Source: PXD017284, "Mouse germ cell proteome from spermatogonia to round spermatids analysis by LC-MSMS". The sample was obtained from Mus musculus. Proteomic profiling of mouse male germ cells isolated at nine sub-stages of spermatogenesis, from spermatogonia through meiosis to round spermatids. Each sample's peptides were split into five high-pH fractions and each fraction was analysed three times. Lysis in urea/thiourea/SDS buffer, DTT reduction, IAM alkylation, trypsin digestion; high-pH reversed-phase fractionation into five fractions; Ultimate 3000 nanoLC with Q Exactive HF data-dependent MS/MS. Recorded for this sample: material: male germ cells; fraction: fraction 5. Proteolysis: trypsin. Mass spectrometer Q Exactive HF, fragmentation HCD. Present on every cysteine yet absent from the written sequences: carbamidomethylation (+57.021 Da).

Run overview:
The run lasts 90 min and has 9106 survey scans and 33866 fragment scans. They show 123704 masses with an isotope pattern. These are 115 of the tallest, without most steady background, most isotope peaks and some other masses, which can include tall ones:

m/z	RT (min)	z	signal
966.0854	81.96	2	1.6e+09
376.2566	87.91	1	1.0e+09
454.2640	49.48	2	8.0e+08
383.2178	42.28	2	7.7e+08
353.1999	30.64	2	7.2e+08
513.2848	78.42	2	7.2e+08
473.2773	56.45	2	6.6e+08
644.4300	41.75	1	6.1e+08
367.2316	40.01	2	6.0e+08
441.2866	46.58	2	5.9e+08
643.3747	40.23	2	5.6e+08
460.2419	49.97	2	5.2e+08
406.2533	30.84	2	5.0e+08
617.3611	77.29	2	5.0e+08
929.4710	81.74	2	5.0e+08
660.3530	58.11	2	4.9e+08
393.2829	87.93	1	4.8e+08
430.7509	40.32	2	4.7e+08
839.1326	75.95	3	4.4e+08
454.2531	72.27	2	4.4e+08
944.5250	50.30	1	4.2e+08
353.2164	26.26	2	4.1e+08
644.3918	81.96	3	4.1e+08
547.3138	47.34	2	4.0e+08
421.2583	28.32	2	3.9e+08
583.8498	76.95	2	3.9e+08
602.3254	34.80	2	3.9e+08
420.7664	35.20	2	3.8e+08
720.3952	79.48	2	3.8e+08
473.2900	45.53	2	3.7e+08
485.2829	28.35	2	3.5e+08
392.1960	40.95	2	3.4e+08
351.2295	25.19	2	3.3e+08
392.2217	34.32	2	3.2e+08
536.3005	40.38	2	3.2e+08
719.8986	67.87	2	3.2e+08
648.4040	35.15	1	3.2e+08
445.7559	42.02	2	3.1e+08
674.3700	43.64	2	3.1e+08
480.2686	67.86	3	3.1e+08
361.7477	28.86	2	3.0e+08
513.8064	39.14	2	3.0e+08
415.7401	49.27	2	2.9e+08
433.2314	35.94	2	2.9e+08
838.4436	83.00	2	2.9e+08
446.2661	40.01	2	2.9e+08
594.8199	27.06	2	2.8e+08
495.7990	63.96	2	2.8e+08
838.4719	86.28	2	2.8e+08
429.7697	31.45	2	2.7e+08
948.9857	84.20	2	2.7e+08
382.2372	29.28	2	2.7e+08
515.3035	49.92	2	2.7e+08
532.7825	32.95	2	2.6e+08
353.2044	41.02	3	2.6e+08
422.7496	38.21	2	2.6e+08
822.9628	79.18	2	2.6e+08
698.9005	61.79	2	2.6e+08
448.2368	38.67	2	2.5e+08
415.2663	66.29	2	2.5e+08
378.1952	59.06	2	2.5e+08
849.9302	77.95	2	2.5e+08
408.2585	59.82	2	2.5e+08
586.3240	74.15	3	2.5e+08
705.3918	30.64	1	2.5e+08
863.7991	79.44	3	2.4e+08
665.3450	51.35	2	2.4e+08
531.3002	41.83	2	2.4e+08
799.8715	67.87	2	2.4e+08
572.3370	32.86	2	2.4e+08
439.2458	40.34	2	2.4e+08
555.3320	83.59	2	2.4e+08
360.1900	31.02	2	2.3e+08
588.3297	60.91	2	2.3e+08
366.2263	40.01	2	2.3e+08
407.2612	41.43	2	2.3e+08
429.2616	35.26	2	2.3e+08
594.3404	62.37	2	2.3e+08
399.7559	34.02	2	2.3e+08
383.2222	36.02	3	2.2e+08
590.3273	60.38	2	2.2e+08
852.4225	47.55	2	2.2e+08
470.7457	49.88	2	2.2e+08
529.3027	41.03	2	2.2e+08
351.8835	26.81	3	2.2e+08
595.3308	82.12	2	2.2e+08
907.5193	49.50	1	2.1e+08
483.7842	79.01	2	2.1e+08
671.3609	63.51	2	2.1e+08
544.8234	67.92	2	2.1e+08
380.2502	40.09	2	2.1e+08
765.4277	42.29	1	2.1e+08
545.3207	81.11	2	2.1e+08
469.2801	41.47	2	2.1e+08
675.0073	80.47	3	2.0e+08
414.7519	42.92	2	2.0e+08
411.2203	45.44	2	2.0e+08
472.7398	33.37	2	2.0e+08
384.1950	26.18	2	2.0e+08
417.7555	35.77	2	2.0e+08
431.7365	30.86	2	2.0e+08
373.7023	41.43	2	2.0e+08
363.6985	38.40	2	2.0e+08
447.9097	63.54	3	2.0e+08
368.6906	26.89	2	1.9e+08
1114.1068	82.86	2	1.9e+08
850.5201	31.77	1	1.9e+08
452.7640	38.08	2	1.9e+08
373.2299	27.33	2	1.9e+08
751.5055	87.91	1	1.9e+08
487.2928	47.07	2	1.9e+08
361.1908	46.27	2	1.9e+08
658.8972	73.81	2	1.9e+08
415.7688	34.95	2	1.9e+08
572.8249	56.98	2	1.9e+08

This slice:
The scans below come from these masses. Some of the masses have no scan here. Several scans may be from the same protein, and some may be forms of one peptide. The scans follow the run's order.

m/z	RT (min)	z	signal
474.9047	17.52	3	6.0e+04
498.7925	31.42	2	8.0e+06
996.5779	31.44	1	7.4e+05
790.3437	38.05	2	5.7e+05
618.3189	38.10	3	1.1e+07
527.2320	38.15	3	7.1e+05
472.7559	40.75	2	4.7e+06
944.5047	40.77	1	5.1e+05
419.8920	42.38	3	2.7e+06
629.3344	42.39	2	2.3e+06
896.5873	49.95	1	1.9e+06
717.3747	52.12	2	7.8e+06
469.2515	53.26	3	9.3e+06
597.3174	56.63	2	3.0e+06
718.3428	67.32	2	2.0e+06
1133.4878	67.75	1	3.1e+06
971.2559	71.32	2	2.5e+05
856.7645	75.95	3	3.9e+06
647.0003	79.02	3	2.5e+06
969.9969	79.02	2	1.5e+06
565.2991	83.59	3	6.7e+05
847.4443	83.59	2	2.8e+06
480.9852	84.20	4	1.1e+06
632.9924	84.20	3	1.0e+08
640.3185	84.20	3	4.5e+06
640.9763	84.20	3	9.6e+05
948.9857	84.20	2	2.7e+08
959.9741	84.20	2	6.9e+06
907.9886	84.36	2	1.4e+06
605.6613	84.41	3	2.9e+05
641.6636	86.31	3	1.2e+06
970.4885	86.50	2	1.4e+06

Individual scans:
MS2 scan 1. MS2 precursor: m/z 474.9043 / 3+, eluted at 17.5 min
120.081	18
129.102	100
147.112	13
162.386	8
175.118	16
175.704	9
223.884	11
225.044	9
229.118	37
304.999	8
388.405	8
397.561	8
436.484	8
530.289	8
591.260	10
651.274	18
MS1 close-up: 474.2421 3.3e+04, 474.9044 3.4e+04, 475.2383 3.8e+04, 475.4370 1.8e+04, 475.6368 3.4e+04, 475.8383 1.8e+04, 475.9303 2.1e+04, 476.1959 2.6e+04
Putative peptide: KKPSSMLGSEACK (confidence 90%)
Fragment ions: [(147.112, "y1"), (651.274, "y6"), (129.102, "b2(2+)")]

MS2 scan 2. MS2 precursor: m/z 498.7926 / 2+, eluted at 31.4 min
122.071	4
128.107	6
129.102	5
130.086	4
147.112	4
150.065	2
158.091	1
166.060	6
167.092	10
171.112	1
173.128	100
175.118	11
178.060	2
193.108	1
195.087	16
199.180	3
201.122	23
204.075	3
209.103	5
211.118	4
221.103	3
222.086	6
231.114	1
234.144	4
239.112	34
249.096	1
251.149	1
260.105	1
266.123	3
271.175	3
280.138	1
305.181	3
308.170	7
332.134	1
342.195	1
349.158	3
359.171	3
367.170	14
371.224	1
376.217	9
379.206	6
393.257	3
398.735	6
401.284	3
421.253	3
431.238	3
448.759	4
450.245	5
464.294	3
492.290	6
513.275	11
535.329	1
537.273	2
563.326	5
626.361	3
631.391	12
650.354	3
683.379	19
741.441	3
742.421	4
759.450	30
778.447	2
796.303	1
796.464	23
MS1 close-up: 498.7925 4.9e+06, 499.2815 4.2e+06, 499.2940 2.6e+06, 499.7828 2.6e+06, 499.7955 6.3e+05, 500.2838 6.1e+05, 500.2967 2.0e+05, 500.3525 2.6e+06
Putative peptide: SILGLHAASK (confidence 99%)
Fragment ions: [(147.112, "y1"), (234.144, "y2"), (305.181, "y3"), (376.217, "y4"), (513.275, "y5"), (626.361, "y6"), (683.379, "y7"), (342.195, "y7(2+)"), (796.464, "y8"), (398.735, "y8(2+)"), (201.122, "b2"), (371.224, "b4"), (129.102, "y1-18"), (130.086, "y1-17"), (778.447, "y8-18"), (173.128, "a2"), (171.112, "internal LG"), (209.103, "internal HA"), (251.149, "internal LH"), (280.138, "internal HAA"), (308.170, "internal GLH"), (367.170, "internal HAAS"), (379.206, "internal GLHA"), (421.253, "internal LGLH")]

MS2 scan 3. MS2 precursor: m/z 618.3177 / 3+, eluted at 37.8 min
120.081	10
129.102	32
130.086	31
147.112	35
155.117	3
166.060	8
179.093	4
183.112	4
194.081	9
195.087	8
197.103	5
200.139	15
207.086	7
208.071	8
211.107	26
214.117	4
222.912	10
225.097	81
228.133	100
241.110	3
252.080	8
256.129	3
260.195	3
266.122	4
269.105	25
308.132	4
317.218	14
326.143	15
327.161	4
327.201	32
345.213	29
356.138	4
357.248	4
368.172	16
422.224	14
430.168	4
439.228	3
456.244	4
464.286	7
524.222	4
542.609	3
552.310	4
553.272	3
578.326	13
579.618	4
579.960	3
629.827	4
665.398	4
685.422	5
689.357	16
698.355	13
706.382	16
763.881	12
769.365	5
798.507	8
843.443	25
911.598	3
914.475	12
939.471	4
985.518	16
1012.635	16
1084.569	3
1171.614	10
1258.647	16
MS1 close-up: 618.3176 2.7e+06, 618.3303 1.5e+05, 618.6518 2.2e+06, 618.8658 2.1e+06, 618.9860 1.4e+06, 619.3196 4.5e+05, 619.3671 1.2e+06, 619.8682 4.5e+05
Putative peptide: VQVMHSSVAAHQNFGLK (confidence 99%)
Fragment ions: [(147.112, "y1"), (260.195, "y2"), (317.218, "y3"), (464.286, "y4"), (578.326, "y5"), (706.382, "y6"), (843.443, "y7"), (422.224, "y7(2+)"), (914.475, "y8"), (985.518, "y9"), (1171.614, "y11"), (1258.647, "y12"), (629.827, "y12(2+)"), (698.355, "y13(2+)"), (763.881, "y14(2+)"), (542.609, "y15(3+)"), (228.133, "b2"), (327.201, "b3"), (769.365, "b7"), (939.471, "b9"), (129.102, "y1-18"), (130.086, "y1-17"), (689.357, "y6-17"), (211.107, "b2-17"), (200.139, "a2"), (241.110, "internal MH-28"), (266.122, "internal HQ"), (269.105, "internal MH"), (356.138, "internal MHS"), (368.172, "internal VMH"), (120.081, "imm F")]
Another precursor seems to contribute: SHTILLVQPTK [z=2] - b2 225.097, b3 326.143, y3 345.213, b4 439.228, b5 552.310, b6 665.398, y6 685.422, y7 798.507, y9 1012.635

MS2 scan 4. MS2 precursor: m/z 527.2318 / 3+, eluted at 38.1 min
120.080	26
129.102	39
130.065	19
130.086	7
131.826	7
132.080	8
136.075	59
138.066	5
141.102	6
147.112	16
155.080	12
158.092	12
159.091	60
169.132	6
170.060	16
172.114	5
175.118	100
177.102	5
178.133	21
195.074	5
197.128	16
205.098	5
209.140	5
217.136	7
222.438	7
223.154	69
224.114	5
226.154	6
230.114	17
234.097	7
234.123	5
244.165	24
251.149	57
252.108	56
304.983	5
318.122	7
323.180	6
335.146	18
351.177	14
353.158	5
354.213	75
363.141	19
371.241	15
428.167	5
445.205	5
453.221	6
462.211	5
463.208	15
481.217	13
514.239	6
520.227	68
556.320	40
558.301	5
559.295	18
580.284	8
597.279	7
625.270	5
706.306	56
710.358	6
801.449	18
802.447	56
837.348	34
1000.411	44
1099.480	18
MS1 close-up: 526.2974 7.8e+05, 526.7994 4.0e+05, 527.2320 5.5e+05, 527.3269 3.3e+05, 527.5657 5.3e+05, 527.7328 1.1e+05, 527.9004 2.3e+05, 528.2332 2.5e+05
Putative peptide: TQGGHVYMWGQCR (confidence 99%)
Fragment ions: [(175.118, "y1"), (335.146, "y2"), (463.208, "y3"), (520.227, "y4"), (706.306, "y5"), (837.348, "y6"), (1000.411, "y7"), (1099.480, "y8"), (230.114, "b2"), (481.217, "b5"), (580.284, "b6"), (158.092, "y1-17"), (318.122, "y2-17"), (252.108, "y4-17(2+)"), (453.221, "a5"), (351.177, "internal GGHV"), (136.075, "imm Y"), (159.091, "imm W")]

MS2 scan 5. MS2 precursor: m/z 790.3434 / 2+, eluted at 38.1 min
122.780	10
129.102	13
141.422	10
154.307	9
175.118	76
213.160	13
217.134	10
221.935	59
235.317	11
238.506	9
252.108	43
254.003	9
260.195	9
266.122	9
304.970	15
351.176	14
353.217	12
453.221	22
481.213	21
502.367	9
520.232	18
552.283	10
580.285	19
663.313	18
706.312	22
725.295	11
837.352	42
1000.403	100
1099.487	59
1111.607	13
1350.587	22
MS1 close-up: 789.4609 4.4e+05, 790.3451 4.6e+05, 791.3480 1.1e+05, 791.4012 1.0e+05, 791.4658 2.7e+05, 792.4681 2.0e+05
Same neutral mass as scan 4, at another charge and at about the same time. Shared peaks include that scan's b5, b6, y1, y4, y5, y6 and y8.
Putative peptide: TQGGHVYMWGQCR (confidence 99%)
Fragment ions: [(175.118, "y1"), (520.232, "y4"), (706.312, "y5"), (837.352, "y6"), (1099.487, "y8"), (1350.587, "y11"), (481.213, "b5"), (580.285, "b6"), (453.221, "a5"), (252.108, "internal GGH")]

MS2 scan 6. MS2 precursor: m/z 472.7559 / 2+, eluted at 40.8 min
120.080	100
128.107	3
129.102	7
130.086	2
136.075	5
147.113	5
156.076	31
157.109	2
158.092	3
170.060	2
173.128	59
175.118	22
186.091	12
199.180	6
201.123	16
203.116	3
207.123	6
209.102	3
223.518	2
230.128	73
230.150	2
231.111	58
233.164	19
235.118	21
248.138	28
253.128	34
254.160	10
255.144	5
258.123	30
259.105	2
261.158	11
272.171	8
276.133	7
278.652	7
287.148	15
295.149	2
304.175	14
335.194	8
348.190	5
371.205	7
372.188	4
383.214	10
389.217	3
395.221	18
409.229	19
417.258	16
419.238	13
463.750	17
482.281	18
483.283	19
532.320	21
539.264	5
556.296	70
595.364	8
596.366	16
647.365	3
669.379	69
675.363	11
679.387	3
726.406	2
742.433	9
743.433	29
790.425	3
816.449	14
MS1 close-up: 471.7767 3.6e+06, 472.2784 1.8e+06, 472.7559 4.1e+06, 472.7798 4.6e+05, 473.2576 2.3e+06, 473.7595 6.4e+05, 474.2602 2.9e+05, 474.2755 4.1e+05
Putative peptide: QFLFRPH (confidence 99%)
Fragment ions: [(156.076, "y1"), (253.128, "y2"), (409.229, "y3"), (556.296, "y4"), (278.652, "y4(2+)"), (669.379, "y5"), (335.194, "y5(2+)"), (816.449, "y6"), (276.133, "b2"), (389.217, "b3"), (395.221, "b6(2+)"), (235.118, "y2-18"), (258.123, "b2-18"), (259.105, "b2-17"), (371.205, "b3-18"), (372.188, "b3-17"), (675.363, "b5-17"), (248.138, "a2"), (463.750, "p-18(2+)"), (233.164, "internal FL-28"), (254.160, "internal RP"), (261.158, "internal FL"), (304.175, "internal FR"), (417.258, "internal LFR"), (120.080, "imm F")]

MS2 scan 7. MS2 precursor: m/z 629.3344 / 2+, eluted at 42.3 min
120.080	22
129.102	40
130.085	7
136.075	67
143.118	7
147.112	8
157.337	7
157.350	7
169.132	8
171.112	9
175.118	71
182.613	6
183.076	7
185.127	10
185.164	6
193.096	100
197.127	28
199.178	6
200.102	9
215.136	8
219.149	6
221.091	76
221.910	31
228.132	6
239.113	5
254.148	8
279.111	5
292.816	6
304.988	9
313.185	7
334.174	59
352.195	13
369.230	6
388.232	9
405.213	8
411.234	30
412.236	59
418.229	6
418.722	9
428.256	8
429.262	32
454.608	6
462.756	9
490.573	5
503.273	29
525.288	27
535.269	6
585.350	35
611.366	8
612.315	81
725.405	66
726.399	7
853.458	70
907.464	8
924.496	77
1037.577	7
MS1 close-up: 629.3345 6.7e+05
Putative peptide: GYLAQLSHNVR (confidence 99%)
Fragment ions: [(175.118, "y1"), (388.232, "y3"), (525.288, "y4"), (612.315, "y5"), (725.405, "y6"), (853.458, "y7"), (924.496, "y8"), (462.756, "y8(2+)"), (1037.577, "y9"), (221.091, "b2"), (334.174, "b3"), (405.213, "b4"), (418.229, "y7-18(2+)"), (418.722, "y7-17(2+)"), (907.464, "y8-17"), (193.096, "a2"), (185.127, "internal LA"), (200.102, "internal AQ"), (313.185, "internal LAQ"), (136.075, "imm Y")]

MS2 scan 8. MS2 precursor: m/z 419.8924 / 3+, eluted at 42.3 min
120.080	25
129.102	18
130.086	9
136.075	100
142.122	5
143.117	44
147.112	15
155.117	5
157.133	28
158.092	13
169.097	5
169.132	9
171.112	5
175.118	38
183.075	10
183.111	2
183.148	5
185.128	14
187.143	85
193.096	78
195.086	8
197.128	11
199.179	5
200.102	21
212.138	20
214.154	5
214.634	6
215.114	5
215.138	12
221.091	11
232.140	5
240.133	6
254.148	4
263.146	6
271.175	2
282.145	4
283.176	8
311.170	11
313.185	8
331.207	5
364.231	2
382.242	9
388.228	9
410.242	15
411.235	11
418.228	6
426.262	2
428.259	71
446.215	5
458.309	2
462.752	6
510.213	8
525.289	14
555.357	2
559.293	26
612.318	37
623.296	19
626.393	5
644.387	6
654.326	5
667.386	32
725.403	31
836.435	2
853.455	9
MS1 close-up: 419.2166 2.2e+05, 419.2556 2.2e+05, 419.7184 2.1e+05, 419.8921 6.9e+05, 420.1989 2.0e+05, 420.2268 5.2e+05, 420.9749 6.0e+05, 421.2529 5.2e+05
Same neutral mass as scan 7, at another charge and at about the same time. The peaks in common include that scan's b2, y1, y3, y4, y5, y6, y7 and y8(2+).
Putative peptide: GYLAQLSHNVR (confidence 99%)
Fragment ions: [(175.118, "y1"), (388.228, "y3"), (525.289, "y4"), (263.146, "y4(2+)"), (612.318, "y5"), (725.403, "y6"), (853.455, "y7"), (462.752, "y8(2+)"), (221.091, "b2"), (158.092, "y1-17"), (836.435, "y7-17"), (418.228, "y7-18(2+)"), (193.096, "a2"), (313.185, "internal LAQ"), (136.075, "imm Y")]

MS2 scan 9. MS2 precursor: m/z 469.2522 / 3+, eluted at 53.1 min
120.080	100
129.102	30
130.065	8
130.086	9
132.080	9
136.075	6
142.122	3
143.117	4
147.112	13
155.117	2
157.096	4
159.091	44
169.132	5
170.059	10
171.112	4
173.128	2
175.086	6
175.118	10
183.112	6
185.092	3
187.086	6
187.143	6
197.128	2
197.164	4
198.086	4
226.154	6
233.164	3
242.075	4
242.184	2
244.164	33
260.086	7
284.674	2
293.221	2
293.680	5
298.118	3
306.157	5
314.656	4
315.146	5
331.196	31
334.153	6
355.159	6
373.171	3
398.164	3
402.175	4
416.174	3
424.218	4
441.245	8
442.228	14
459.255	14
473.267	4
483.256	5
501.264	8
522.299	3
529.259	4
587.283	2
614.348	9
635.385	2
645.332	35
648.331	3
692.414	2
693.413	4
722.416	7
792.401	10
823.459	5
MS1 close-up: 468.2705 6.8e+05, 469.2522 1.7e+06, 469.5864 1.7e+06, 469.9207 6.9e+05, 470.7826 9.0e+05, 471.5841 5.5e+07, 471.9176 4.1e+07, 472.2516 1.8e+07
Putative peptide: LKDGSLFWQSPK (confidence 99%)
Fragment ions: [(147.112, "y1"), (244.164, "y2"), (331.196, "y3"), (459.255, "y4"), (645.332, "y5"), (792.401, "y6"), (242.184, "b2"), (501.264, "b5"), (614.348, "b6"), (129.102, "y1-18"), (130.086, "y1-17"), (226.154, "y2-18"), (157.096, "y3-18(2+)"), (441.245, "y4-18"), (442.228, "y4-17"), (314.656, "y5-17(2+)"), (483.256, "b5-18"), (473.267, "a5"), (185.092, "internal SP"), (242.075, "internal DGS-18"), (260.086, "internal DGS"), (306.157, "internal FW-28"), (315.146, "internal WQ"), (334.153, "internal FW"), (373.171, "internal DGSL"), (402.175, "internal WQS"), (120.080, "imm F"), (159.091, "imm W")]

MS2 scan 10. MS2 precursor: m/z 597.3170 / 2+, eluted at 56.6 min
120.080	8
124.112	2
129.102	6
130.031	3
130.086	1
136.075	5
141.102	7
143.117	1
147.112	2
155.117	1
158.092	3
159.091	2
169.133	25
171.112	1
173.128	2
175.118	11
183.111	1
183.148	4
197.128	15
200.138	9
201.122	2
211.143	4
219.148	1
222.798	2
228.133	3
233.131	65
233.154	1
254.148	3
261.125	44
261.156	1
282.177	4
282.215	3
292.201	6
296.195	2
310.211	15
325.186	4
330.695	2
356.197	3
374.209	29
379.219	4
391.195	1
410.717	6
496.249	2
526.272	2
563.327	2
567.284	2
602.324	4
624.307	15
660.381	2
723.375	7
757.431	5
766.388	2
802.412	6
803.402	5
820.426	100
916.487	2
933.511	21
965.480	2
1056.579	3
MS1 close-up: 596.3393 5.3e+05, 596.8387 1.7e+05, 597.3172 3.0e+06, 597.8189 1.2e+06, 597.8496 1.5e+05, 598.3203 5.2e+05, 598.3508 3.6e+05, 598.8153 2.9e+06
Putative peptide: M[Oxidation]ILPVGASSFR (confidence 99%)
Fragment ions: [(175.118, "y1"), (496.249, "y4"), (567.284, "y5"), (624.307, "y6"), (723.375, "y7"), (820.426, "y8"), (410.717, "y8(2+)"), (933.511, "y9"), (261.125, "b2"), (374.209, "b3"), (158.092, "y1-17"), (802.412, "y8-18"), (803.402, "y8-17"), (916.487, "y9-17"), (197.128, "b2-64"), (310.211, "b3-64"), (356.197, "b3-18"), (233.131, "a2"), (183.148, "internal LP-28"), (211.143, "internal LP"), (228.133, "internal VGA"), (254.148, "internal PVG"), (325.186, "internal PVGA"), (120.080, "imm F")]

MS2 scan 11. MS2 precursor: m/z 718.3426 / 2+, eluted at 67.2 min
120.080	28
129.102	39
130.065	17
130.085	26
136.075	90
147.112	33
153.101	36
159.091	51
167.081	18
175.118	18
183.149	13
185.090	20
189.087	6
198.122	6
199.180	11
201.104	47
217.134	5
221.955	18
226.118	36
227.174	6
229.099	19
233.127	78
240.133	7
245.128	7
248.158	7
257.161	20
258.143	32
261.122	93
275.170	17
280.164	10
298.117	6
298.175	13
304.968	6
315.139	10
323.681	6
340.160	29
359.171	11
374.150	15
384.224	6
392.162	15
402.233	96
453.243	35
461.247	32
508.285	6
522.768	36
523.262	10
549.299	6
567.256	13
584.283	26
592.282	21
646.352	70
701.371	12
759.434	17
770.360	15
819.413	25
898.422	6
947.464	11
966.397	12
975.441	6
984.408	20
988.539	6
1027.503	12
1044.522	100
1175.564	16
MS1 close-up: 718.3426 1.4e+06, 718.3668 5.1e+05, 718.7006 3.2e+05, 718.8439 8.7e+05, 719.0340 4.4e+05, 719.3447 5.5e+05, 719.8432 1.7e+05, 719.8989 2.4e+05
Putative peptide: YPMPQNLMWQK (confidence 99%)
Fragment ions: [(147.112, "y1"), (275.170, "y2"), (461.247, "y3"), (592.282, "y4"), (819.413, "y6"), (947.464, "y7"), (1044.522, "y8"), (522.768, "y8(2+)"), (1175.564, "y9"), (261.122, "b2"), (392.162, "b3"), (975.441, "b8"), (129.102, "y1-18"), (130.085, "y1-17"), (257.161, "y2-18"), (258.143, "y2-17"), (1027.503, "y8-17"), (374.150, "b3-18"), (233.127, "a2"), (198.122, "internal PQ-28"), (201.104, "internal PM-28"), (217.134, "internal LM-28"), (226.118, "internal PQ"), (229.099, "internal PM"), (245.128, "internal LM"), (340.160, "internal PQN"), (359.171, "internal NLM"), (453.243, "internal PQNL"), (584.283, "internal PQNLM"), (770.360, "internal PQNLMW"), (136.075, "imm Y"), (159.091, "imm W")]

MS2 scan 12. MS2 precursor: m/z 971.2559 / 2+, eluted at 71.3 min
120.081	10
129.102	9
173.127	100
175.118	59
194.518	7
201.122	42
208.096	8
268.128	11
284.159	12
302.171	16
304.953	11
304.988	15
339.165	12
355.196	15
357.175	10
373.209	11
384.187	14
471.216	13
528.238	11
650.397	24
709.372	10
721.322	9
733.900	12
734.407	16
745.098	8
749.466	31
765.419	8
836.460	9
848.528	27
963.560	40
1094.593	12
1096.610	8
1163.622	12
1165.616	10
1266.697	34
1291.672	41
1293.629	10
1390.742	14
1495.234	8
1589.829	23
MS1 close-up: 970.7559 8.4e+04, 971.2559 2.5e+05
Putative peptide: not identified

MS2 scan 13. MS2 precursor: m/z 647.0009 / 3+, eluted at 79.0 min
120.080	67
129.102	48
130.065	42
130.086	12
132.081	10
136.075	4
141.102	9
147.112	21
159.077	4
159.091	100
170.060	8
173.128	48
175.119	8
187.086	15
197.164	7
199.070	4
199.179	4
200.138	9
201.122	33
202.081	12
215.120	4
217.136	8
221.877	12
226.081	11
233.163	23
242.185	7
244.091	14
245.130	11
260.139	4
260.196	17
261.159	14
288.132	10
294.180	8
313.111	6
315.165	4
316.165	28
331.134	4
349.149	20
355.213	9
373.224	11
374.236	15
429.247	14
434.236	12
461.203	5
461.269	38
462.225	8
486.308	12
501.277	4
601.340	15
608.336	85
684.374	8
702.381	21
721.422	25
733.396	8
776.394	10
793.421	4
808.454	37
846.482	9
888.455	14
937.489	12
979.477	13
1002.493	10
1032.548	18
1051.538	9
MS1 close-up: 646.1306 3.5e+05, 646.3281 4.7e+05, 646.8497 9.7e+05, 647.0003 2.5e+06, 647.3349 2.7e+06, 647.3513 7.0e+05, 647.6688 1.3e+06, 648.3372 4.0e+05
Putative peptide: KLMLDTWNESIFSNIK (confidence 99%)
Fragment ions: [(147.112, "y1"), (260.196, "y2"), (374.236, "y3"), (461.269, "y4"), (608.336, "y5"), (721.422, "y6"), (808.454, "y7"), (937.489, "y8"), (1051.538, "y9"), (242.185, "b2"), (373.224, "b3"), (486.308, "b4"), (601.340, "b5"), (702.381, "b6"), (888.455, "b7"), (1002.493, "b8"), (129.102, "y1-18"), (130.086, "y1-17"), (355.213, "b3-18"), (684.374, "b6-18"), (173.128, "internal SI-28"), (201.122, "internal SI"), (202.081, "internal SN"), (217.136, "internal LM-28"), (226.081, "internal NE-18"), (233.163, "internal IF-28"), (244.091, "internal NE"), (245.130, "internal LM"), (260.139, "internal TW-28"), (261.159, "internal IF"), (288.132, "internal TW"), (315.165, "internal SNI"), (349.149, "internal FSN"), (461.203, "internal MLDT"), (120.080, "imm F"), (159.091, "imm W")]

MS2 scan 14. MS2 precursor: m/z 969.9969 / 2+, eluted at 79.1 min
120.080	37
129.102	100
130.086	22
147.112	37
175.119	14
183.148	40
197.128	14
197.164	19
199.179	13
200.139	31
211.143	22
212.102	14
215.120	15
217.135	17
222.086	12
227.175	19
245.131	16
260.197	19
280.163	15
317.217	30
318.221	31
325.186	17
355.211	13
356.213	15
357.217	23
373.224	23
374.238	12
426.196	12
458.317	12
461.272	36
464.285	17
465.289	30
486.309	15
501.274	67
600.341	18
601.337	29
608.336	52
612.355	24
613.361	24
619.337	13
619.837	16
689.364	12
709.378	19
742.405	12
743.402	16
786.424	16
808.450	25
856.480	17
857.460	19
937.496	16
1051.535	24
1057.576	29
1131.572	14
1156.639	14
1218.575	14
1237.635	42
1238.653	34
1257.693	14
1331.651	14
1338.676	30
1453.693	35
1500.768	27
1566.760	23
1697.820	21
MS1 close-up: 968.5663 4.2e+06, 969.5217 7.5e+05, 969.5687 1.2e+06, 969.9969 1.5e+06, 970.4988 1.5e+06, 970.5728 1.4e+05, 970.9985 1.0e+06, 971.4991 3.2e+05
Same neutral mass as scan 13, in a different charge state and at about the same time. Recurring here: scan 13's y1, y2, y3, y4, y5, y7, y8 and y9.
Putative peptide: KLMLDTWNESIFSNIK (confidence 99%)
Fragment ions: [(147.112, "y1"), (260.197, "y2"), (374.238, "y3"), (461.272, "y4"), (608.336, "y5"), (808.450, "y7"), (937.496, "y8"), (1051.535, "y9"), (1237.635, "y10"), (1338.676, "y11"), (1453.693, "y12"), (1566.760, "y13"), (1697.820, "y14"), (373.224, "b3"), (486.309, "b4"), (601.337, "b5"), (1218.575, "b10"), (1331.651, "b11"), (129.102, "y1-18"), (130.086, "y1-17"), (357.217, "y3-17"), (355.211, "b3-18"), (458.317, "a4"), (120.080, "imm F")]

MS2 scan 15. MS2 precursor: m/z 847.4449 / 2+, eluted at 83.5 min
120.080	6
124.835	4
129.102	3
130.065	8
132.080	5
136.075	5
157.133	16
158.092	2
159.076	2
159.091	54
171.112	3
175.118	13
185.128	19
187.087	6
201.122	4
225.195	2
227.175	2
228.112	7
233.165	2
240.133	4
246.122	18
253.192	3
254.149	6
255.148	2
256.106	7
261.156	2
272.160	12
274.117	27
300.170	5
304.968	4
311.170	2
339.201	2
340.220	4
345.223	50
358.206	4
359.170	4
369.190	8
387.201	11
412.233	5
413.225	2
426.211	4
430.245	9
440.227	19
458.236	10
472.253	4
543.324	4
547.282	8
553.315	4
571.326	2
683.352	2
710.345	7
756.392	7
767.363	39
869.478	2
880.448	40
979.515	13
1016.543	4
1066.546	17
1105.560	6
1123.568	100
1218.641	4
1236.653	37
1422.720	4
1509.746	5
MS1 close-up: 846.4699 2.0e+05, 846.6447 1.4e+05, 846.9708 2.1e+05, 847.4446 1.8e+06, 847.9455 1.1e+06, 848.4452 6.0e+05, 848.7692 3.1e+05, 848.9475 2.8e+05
Putative peptide: ALSWLGSVIGYSDGLR (confidence 99%)
Fragment ions: [(175.118, "y1"), (345.223, "y3"), (547.282, "y5"), (710.345, "y6"), (767.363, "y7"), (880.448, "y8"), (979.515, "y9"), (1066.546, "y10"), (1123.568, "y11"), (1236.653, "y12"), (1422.720, "y13"), (185.128, "b2"), (272.160, "b3"), (458.236, "b4"), (571.326, "b5"), (158.092, "y1-17"), (1105.560, "y11-18"), (1218.641, "y12-18"), (254.149, "b3-18"), (440.227, "b4-18"), (553.315, "b5-18"), (157.133, "a2"), (430.245, "a4"), (543.324, "a5"), (171.112, "internal LG"), (201.122, "internal LS"), (246.122, "internal SW-28"), (256.106, "internal SW-18"), (274.117, "internal SW"), (300.170, "internal WL"), (369.190, "internal LSW-18"), (387.201, "internal LSW"), (136.075, "imm Y"), (159.091, "imm W")]

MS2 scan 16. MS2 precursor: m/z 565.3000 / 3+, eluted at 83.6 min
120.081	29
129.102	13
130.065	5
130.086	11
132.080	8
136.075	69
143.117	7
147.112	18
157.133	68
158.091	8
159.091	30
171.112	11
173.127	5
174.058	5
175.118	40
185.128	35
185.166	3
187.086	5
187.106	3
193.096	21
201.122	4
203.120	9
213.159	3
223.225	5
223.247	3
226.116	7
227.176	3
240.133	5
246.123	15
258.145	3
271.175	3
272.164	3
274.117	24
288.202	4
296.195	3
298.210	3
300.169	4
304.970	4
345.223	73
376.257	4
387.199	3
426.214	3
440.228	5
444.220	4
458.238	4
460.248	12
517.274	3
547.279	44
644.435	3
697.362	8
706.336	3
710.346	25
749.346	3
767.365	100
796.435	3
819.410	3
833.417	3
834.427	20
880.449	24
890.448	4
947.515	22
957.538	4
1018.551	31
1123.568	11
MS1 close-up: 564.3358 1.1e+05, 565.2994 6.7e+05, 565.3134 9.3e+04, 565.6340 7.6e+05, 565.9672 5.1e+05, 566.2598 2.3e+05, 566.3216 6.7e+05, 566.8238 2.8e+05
The same neutral mass as scan 15, at another charge and at about the same time. Recurring here: that scan's b4, y1, y3, y5, y6, y7, y8 and y11.
Putative peptide: ALSWLGSVIGYSDGLR (confidence 99%)
Fragment ions: [(175.118, "y1"), (288.202, "y2"), (345.223, "y3"), (460.248, "y4"), (547.279, "y5"), (710.346, "y6"), (767.365, "y7"), (880.449, "y8"), (1123.568, "y11"), (185.128, "b2"), (458.238, "b4"), (158.091, "y1-17"), (271.175, "y2-17"), (440.228, "b4-18"), (697.362, "b7-18"), (796.435, "b8-18"), (157.133, "a2"), (143.117, "internal LG-28"), (171.112, "internal LG"), (173.127, "internal LS-28"), (185.166, "internal VI-28"), (187.106, "internal SV"), (201.122, "internal LS"), (213.159, "internal VI"), (240.133, "internal LGS-18"), (246.123, "internal SW-28"), (258.145, "internal LGS"), (274.117, "internal SW"), (300.169, "internal WL"), (387.199, "internal LSW"), (444.220, "internal SWLG"), (136.075, "imm Y"), (159.091, "imm W")]

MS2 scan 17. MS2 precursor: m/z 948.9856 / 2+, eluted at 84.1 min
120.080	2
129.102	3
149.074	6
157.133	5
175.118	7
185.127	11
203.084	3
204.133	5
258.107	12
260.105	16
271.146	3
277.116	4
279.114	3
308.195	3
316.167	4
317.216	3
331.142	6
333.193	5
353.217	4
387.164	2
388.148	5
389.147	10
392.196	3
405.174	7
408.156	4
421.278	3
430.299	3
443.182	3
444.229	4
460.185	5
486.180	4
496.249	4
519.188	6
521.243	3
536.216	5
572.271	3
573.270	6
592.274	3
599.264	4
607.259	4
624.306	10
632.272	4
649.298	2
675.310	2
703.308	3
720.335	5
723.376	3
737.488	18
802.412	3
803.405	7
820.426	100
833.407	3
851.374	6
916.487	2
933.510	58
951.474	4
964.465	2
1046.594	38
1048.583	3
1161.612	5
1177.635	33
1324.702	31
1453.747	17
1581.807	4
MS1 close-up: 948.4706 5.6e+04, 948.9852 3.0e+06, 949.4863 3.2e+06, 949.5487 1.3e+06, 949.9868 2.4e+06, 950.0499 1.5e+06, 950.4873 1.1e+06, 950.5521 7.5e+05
Relative to scan 10, this peptide measures about 703.34 Da heavier. The peaks in common include scan 10's y1, y4, y6, y7, y8 and y9. Shifted by that mass: scan 10's b2 to 964.465 (b8 here).
Putative peptide: LAMQEFMILPVGASSFR (confidence 99%)
Fragment ions: [(175.118, "y1"), (496.249, "y4"), (624.306, "y6"), (723.376, "y7"), (820.426, "y8"), (933.510, "y9"), (1046.594, "y10"), (1177.635, "y11"), (1324.702, "y12"), (1453.747, "y13"), (1581.807, "y14"), (185.127, "b2"), (316.167, "b3"), (444.229, "b4"), (573.270, "b5"), (720.335, "b6"), (851.374, "b7"), (964.465, "b8"), (802.412, "y8-18"), (803.405, "y8-17"), (916.487, "y9-17"), (703.308, "b6-17"), (157.133, "a2"), (203.084, "internal AM"), (258.107, "internal QE"), (260.105, "internal MQ"), (277.116, "internal EF"), (279.114, "internal FM"), (331.142, "internal AMQ"), (387.164, "internal QEF-18"), (389.147, "internal MQE"), (392.196, "internal FMI"), (405.174, "internal QEF"), (408.156, "internal EFM"), (460.185, "internal AMQE"), (521.243, "internal EFMI"), (536.216, "internal MQEF"), (120.080, "imm F")]

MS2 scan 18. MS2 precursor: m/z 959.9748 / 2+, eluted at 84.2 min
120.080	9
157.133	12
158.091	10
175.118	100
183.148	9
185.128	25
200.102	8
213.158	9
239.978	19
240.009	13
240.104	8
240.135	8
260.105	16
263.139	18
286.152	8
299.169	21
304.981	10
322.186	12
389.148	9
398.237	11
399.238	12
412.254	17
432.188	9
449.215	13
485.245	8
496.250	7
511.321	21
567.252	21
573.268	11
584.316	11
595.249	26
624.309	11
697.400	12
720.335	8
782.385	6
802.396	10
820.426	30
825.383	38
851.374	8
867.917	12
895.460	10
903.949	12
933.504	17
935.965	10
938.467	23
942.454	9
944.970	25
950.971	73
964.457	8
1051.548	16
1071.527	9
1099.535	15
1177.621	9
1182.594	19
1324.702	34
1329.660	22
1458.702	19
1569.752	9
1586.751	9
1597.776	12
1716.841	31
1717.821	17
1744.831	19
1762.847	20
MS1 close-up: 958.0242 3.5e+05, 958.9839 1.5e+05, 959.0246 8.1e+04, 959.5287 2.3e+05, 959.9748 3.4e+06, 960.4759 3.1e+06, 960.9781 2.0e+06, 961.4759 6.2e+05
Compared with scan 17, this peptide measures about 21.98 Da heavier. Shared peaks include scan 17's b2, y1, y4, y6, y8, y9, y11 and y12. Moved by the same mass: scan 17's b5 to 595.249.
Putative peptide: LAMQEFMILPVGASSFR, carrying a sodium ion in place of a proton (+21.982 Da) at an undetermined site (confidence 90%)
Fragment ions: [(175.118, "y1"), (322.186, "y2"), (496.250, "y4"), (624.309, "y6"), (820.426, "y8"), (933.504, "y9"), (1177.621, "y11"), (1324.702, "y12"), (802.396, "y14(2+)"), (867.917, "y15(2+)"), (185.128, "b2"), (595.249, "b5"), (1099.535, "b9"), (1597.776, "b15"), (1744.831, "b16"), (158.091, "y1-17"), (1458.702, "y13-17"), (1586.751, "y14-17"), (157.133, "a2"), (567.252, "a5"), (1071.527, "a9"), (1716.841, "a16"), (950.971, "p-18(2+)"), (260.105, "internal MQ"), (120.080, "imm F")]

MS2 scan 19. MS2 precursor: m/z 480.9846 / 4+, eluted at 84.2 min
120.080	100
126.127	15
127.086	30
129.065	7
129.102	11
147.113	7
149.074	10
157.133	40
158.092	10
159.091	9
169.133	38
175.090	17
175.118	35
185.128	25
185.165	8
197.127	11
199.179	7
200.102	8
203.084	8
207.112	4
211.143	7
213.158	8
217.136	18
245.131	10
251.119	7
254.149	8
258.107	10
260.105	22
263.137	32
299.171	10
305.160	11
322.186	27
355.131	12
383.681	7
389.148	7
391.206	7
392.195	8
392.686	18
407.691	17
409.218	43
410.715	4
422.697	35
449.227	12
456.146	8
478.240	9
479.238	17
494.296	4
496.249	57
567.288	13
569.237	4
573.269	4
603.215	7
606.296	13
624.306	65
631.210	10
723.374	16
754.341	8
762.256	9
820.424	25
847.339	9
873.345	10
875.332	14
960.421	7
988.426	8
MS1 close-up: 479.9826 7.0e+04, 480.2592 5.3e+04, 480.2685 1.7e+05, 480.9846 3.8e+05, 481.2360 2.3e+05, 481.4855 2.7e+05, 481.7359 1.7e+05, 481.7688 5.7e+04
Against scan 17, this peptide measures about 23.95 Da heavier. The peaks in common include scan 17's b2, y1, y4, y6, y7 and y8. Moved by the same mass: scan 17's b7 to 875.332.
Putative peptide: LAMQEFMILPVGASSFR and an aluminium ion in place of three protons (+23.958 Da), position not fixed by the fragments (confidence 90%)
Fragment ions: [(175.118, "y1"), (322.186, "y2"), (409.218, "y3"), (496.249, "y4"), (567.288, "y5"), (624.306, "y6"), (723.374, "y7"), (820.424, "y8"), (410.715, "y8(2+)"), (185.128, "b2"), (875.332, "b7"), (158.092, "y1-17"), (305.160, "y2-17"), (391.206, "y3-18"), (392.195, "y3-17"), (478.240, "y4-18"), (606.296, "y6-18"), (157.133, "a2"), (847.339, "a7"), (129.065, "internal GA"), (169.133, "internal PV-28"), (175.090, "internal AM-28"), (197.127, "internal PV"), (203.084, "internal AM"), (211.143, "internal LP"), (217.136, "internal MI-28"), (245.131, "internal MI"), (254.149, "internal PVG"), (260.105, "internal MQ"), (120.080, "imm F")]

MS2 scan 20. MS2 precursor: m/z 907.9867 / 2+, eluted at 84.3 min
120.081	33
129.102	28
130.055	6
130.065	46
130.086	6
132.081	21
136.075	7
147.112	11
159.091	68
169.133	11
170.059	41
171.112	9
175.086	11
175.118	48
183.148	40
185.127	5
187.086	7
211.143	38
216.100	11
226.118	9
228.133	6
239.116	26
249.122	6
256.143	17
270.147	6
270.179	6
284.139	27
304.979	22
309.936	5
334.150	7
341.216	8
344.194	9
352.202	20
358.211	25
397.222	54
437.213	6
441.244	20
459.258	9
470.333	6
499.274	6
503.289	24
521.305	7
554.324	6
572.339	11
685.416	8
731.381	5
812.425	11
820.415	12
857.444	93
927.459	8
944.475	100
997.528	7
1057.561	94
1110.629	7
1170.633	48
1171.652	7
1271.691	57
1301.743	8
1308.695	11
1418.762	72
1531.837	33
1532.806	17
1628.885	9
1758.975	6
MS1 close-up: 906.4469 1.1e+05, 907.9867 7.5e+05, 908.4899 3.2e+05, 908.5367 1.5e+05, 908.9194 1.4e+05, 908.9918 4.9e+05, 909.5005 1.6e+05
Putative peptide: WPIFTLLSPQEAGSIR (confidence 99%)
Fragment ions: [(175.118, "y1"), (503.289, "y5"), (857.444, "y8"), (944.475, "y9"), (1057.561, "y10"), (1170.633, "y11"), (1271.691, "y12"), (1418.762, "y13"), (1531.837, "y14"), (1628.885, "y15"), (284.139, "b2"), (397.222, "b3"), (358.211, "y3-17"), (927.459, "y9-17"), (256.143, "a2"), (183.148, "internal PI-28"), (211.143, "internal PI"), (226.118, "internal PQ"), (249.122, "internal FT"), (459.258, "internal PIFT"), (572.339, "internal PIFTL"), (120.081, "imm F"), (159.091, "imm W")]

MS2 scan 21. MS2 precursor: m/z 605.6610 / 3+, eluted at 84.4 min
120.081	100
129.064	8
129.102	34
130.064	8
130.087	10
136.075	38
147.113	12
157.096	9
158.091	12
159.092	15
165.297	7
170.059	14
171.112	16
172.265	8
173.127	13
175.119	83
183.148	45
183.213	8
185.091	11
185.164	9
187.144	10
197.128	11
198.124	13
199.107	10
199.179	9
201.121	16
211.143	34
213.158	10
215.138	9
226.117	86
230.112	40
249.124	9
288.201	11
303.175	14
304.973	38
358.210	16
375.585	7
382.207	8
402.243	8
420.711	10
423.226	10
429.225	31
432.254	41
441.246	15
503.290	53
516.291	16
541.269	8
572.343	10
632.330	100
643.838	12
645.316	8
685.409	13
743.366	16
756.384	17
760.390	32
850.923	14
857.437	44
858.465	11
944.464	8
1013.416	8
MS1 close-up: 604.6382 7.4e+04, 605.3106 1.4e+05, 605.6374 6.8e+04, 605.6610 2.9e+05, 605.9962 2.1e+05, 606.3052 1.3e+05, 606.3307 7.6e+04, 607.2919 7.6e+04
Same neutral mass as scan 20, in a different charge state and at about the same time. Recurring here: that scan's y1, y5 and y8.
Putative peptide: WPIFTLLSPQEAGSIR (confidence 99%)
Fragment ions: [(175.119, "y1"), (288.201, "y2"), (432.254, "y4"), (503.290, "y5"), (632.330, "y6"), (760.390, "y7"), (857.437, "y8"), (429.225, "y8(2+)"), (158.091, "y1-17"), (358.210, "y3-17"), (743.366, "y7-17"), (420.711, "y8-17(2+)"), (129.064, "internal AG"), (157.096, "internal SP-28"), (173.127, "internal LS-28"), (183.148, "internal PI-28"), (185.091, "internal SP"), (187.144, "internal TL-28"), (197.128, "internal TL-18"), (198.124, "internal PQ-28"), (201.121, "internal LS"), (211.143, "internal PI"), (215.138, "internal TL"), (226.117, "internal PQ"), (249.124, "internal FT"), (572.343, "internal PIFTL"), (120.081, "imm F"), (159.092, "imm W")]

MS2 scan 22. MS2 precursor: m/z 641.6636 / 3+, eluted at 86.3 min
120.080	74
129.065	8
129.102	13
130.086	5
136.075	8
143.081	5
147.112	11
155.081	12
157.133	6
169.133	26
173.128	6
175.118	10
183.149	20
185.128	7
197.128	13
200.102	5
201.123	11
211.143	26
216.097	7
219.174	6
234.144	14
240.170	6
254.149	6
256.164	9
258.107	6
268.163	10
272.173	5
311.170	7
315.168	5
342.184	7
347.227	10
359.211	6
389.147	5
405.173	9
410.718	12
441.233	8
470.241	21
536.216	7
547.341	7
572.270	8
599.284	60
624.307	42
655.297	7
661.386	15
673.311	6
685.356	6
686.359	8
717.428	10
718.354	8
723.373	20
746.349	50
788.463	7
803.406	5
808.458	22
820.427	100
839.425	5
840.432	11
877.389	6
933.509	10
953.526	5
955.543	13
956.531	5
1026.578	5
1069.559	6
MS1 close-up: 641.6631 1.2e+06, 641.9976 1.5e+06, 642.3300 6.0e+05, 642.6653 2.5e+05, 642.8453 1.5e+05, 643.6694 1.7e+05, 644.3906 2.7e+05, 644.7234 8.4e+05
Compared with scan 17, this peptide measures about 26.01 Da heavier. Recurring here: that scan's y1, y6, y7, y8 and y9. Shifted by that mass: scan 17's b2 to 211.143, b3 to 342.184, b4 to 470.241, b5 to 599.284, b6 to 746.349.
Putative peptide: [Delta:H(2)C(2)]-LAMQEFMILPVGASSFR (confidence 90%)
Fragment ions: [(175.118, "y1"), (624.307, "y6"), (723.373, "y7"), (820.427, "y8"), (410.718, "y8(2+)"), (933.509, "y9"), (211.143, "b2"), (342.184, "b3"), (470.241, "b4"), (599.284, "b5"), (746.349, "b6"), (877.389, "b7"), (803.406, "y8-17"), (183.149, "a2"), (718.354, "a6"), (129.065, "internal GA"), (169.133, "internal PV-28"), (197.128, "internal PV"), (216.097, "internal GAS"), (254.149, "internal PVG"), (258.107, "internal QE"), (315.168, "internal VGAS"), (389.147, "internal MQE"), (405.173, "internal QEF"), (536.216, "internal MQEF"), (120.080, "imm F")]

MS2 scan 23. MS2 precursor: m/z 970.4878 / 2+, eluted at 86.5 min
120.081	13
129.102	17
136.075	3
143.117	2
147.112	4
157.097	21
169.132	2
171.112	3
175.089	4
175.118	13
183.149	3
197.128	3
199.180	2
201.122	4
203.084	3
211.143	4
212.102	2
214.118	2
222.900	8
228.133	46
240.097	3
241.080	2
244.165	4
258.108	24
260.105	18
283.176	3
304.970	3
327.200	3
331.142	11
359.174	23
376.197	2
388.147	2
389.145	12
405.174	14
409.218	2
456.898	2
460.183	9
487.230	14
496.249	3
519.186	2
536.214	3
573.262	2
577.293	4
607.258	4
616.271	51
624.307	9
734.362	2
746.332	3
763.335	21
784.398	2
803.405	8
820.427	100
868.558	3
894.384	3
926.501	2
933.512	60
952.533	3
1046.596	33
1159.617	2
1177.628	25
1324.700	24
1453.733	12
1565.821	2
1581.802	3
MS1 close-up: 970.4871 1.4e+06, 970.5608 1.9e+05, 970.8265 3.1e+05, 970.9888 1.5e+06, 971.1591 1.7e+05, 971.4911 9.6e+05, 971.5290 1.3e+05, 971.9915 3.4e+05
Compared with scan 17, this peptide measures about 43.00 Da heavier. Shared peaks include that scan's y6, y8, y9, y10, y11, y12, y13 and y14. Moved by the same mass: that scan's b2 to 228.133, b3 to 359.174, b4 to 487.230, b5 to 616.271, b6 to 763.335.
Putative peptide: [Carbamyl]-LAMQEFMILPVGASSFR (confidence 90%)
Fragment ions: [(175.118, "y1"), (409.218, "y3"), (496.249, "y4"), (624.307, "y6"), (820.427, "y8"), (933.512, "y9"), (1046.596, "y10"), (1177.628, "y11"), (1324.700, "y12"), (1453.733, "y13"), (1581.802, "y14"), (157.097, "b1"), (228.133, "b2"), (359.174, "b3"), (487.230, "b4"), (616.271, "b5"), (763.335, "b6"), (894.384, "b7"), (803.405, "y8-17"), (1159.617, "y11-18"), (129.102, "a1"), (169.132, "internal PV-28"), (175.089, "internal AM-28"), (183.149, "internal LP-28"), (197.128, "internal PV"), (203.084, "internal AM"), (211.143, "internal LP"), (240.097, "internal QE-18"), (258.108, "internal QE"), (260.105, "internal MQ"), (331.142, "internal AMQ"), (389.145, "internal MQE"), (405.174, "internal QEF"), (460.183, "internal AMQE"), (536.214, "internal MQEF"), (120.081, "imm F")]

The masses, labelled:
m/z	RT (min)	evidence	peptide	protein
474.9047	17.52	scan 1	KKPSSMLGSEACK	Ehmt1
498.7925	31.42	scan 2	SILGLHAASK	Ehmt1
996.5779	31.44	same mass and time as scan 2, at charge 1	SILGLHAASK	Ehmt1
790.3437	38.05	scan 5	TQGGHVYMWGQCR	Rcbtb1 (or a close relative)
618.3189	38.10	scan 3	VQVMHSSVAAHQNFGLK	Ubr2
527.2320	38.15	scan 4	TQGGHVYMWGQCR	Rcbtb1 (or a close relative)
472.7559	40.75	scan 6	QFLFRPH	Uba6
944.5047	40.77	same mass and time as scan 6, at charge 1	QFLFRPH	Uba6
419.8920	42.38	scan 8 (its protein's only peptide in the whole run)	GYLAQLSHNVR	Dipk2a (rests on one peptide)
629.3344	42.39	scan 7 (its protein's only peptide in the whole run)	GYLAQLSHNVR	Dipk2a (rests on one peptide)
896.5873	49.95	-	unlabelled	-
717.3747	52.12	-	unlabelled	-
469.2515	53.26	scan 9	LKDGSLFWQSPK	Uba6
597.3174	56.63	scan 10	M[Oxidation]ILPVGASSFR	Eno1
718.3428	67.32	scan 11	YPMPQNLMWQK	Klhl11
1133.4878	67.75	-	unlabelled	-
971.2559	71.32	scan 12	unlabelled	-
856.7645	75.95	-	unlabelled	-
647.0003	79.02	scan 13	KLMLDTWNESIFSNIK	Cul5
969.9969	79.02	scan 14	KLMLDTWNESIFSNIK	Cul5
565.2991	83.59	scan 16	ALSWLGSVIGYSDGLR	Ubr2
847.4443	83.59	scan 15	ALSWLGSVIGYSDGLR	Ubr2
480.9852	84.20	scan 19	LAMQEFMILPVGASSFR with an aluminium ion in place of three protons (+23.958 Da); the site is not settled	Eno1
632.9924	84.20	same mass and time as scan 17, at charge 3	LAMQEFMILPVGASSFR	Eno1
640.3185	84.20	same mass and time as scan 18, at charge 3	LAMQEFMILPVGASSFR and a sodium ion in place of a proton (+21.982 Da), position not fixed by the fragments	Eno1
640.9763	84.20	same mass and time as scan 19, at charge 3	LAMQEFMILPVGASSFR, carrying an aluminium ion in place of three protons (+23.958 Da) at an undetermined site	Eno1
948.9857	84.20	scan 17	LAMQEFMILPVGASSFR	Eno1
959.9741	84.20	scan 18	LAMQEFMILPVGASSFR and a sodium ion in place of a proton (+21.982 Da), position not fixed by the fragments	Eno1
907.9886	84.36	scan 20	WPIFTLLSPQEAGSIR	Rcbtb1
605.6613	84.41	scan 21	WPIFTLLSPQEAGSIR	Rcbtb1
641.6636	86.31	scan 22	[Delta:H(2)C(2)]-LAMQEFMILPVGASSFR	Eno1
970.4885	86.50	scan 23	[Carbamyl]-LAMQEFMILPVGASSFR	Eno1

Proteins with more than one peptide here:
- Scans 1 and 2: 2 peptides of Histone-lysine N-methyltransferase EHMT1 (Ehmt1, Q5DW34). These scans cover residues 211-220 and 448-460 of its 1296 residues.
- Scans 3, 15 and 16: 2 peptides of E3 ubiquitin-protein ligase UBR2 (Ubr2, Q6WKZ8). These scans cover residues 300-332 of its 1755 residues.
- Scans 4, 5, 20 and 21: 2 peptides of RCC1 and BTB domain-containing protein 1 (Rcbtb1, Q6NXM2). These scans cover residues 7-22 and 302-314 of its 531 residues. 1 of the peptides could also come from a close relative.
- Scans 6 and 9: 2 peptides of Ubiquitin-like modifier-activating enzyme 6 (Uba6, Q8C7R4). These scans cover residues 509-515 and 728-739 of its 1053 residues.
- Scans 10, 17, 18, 19, 22 and 23: 2 peptides of Alpha-enolase (Eno1, P17182). These scans cover residues 163-179 of its 434 residues.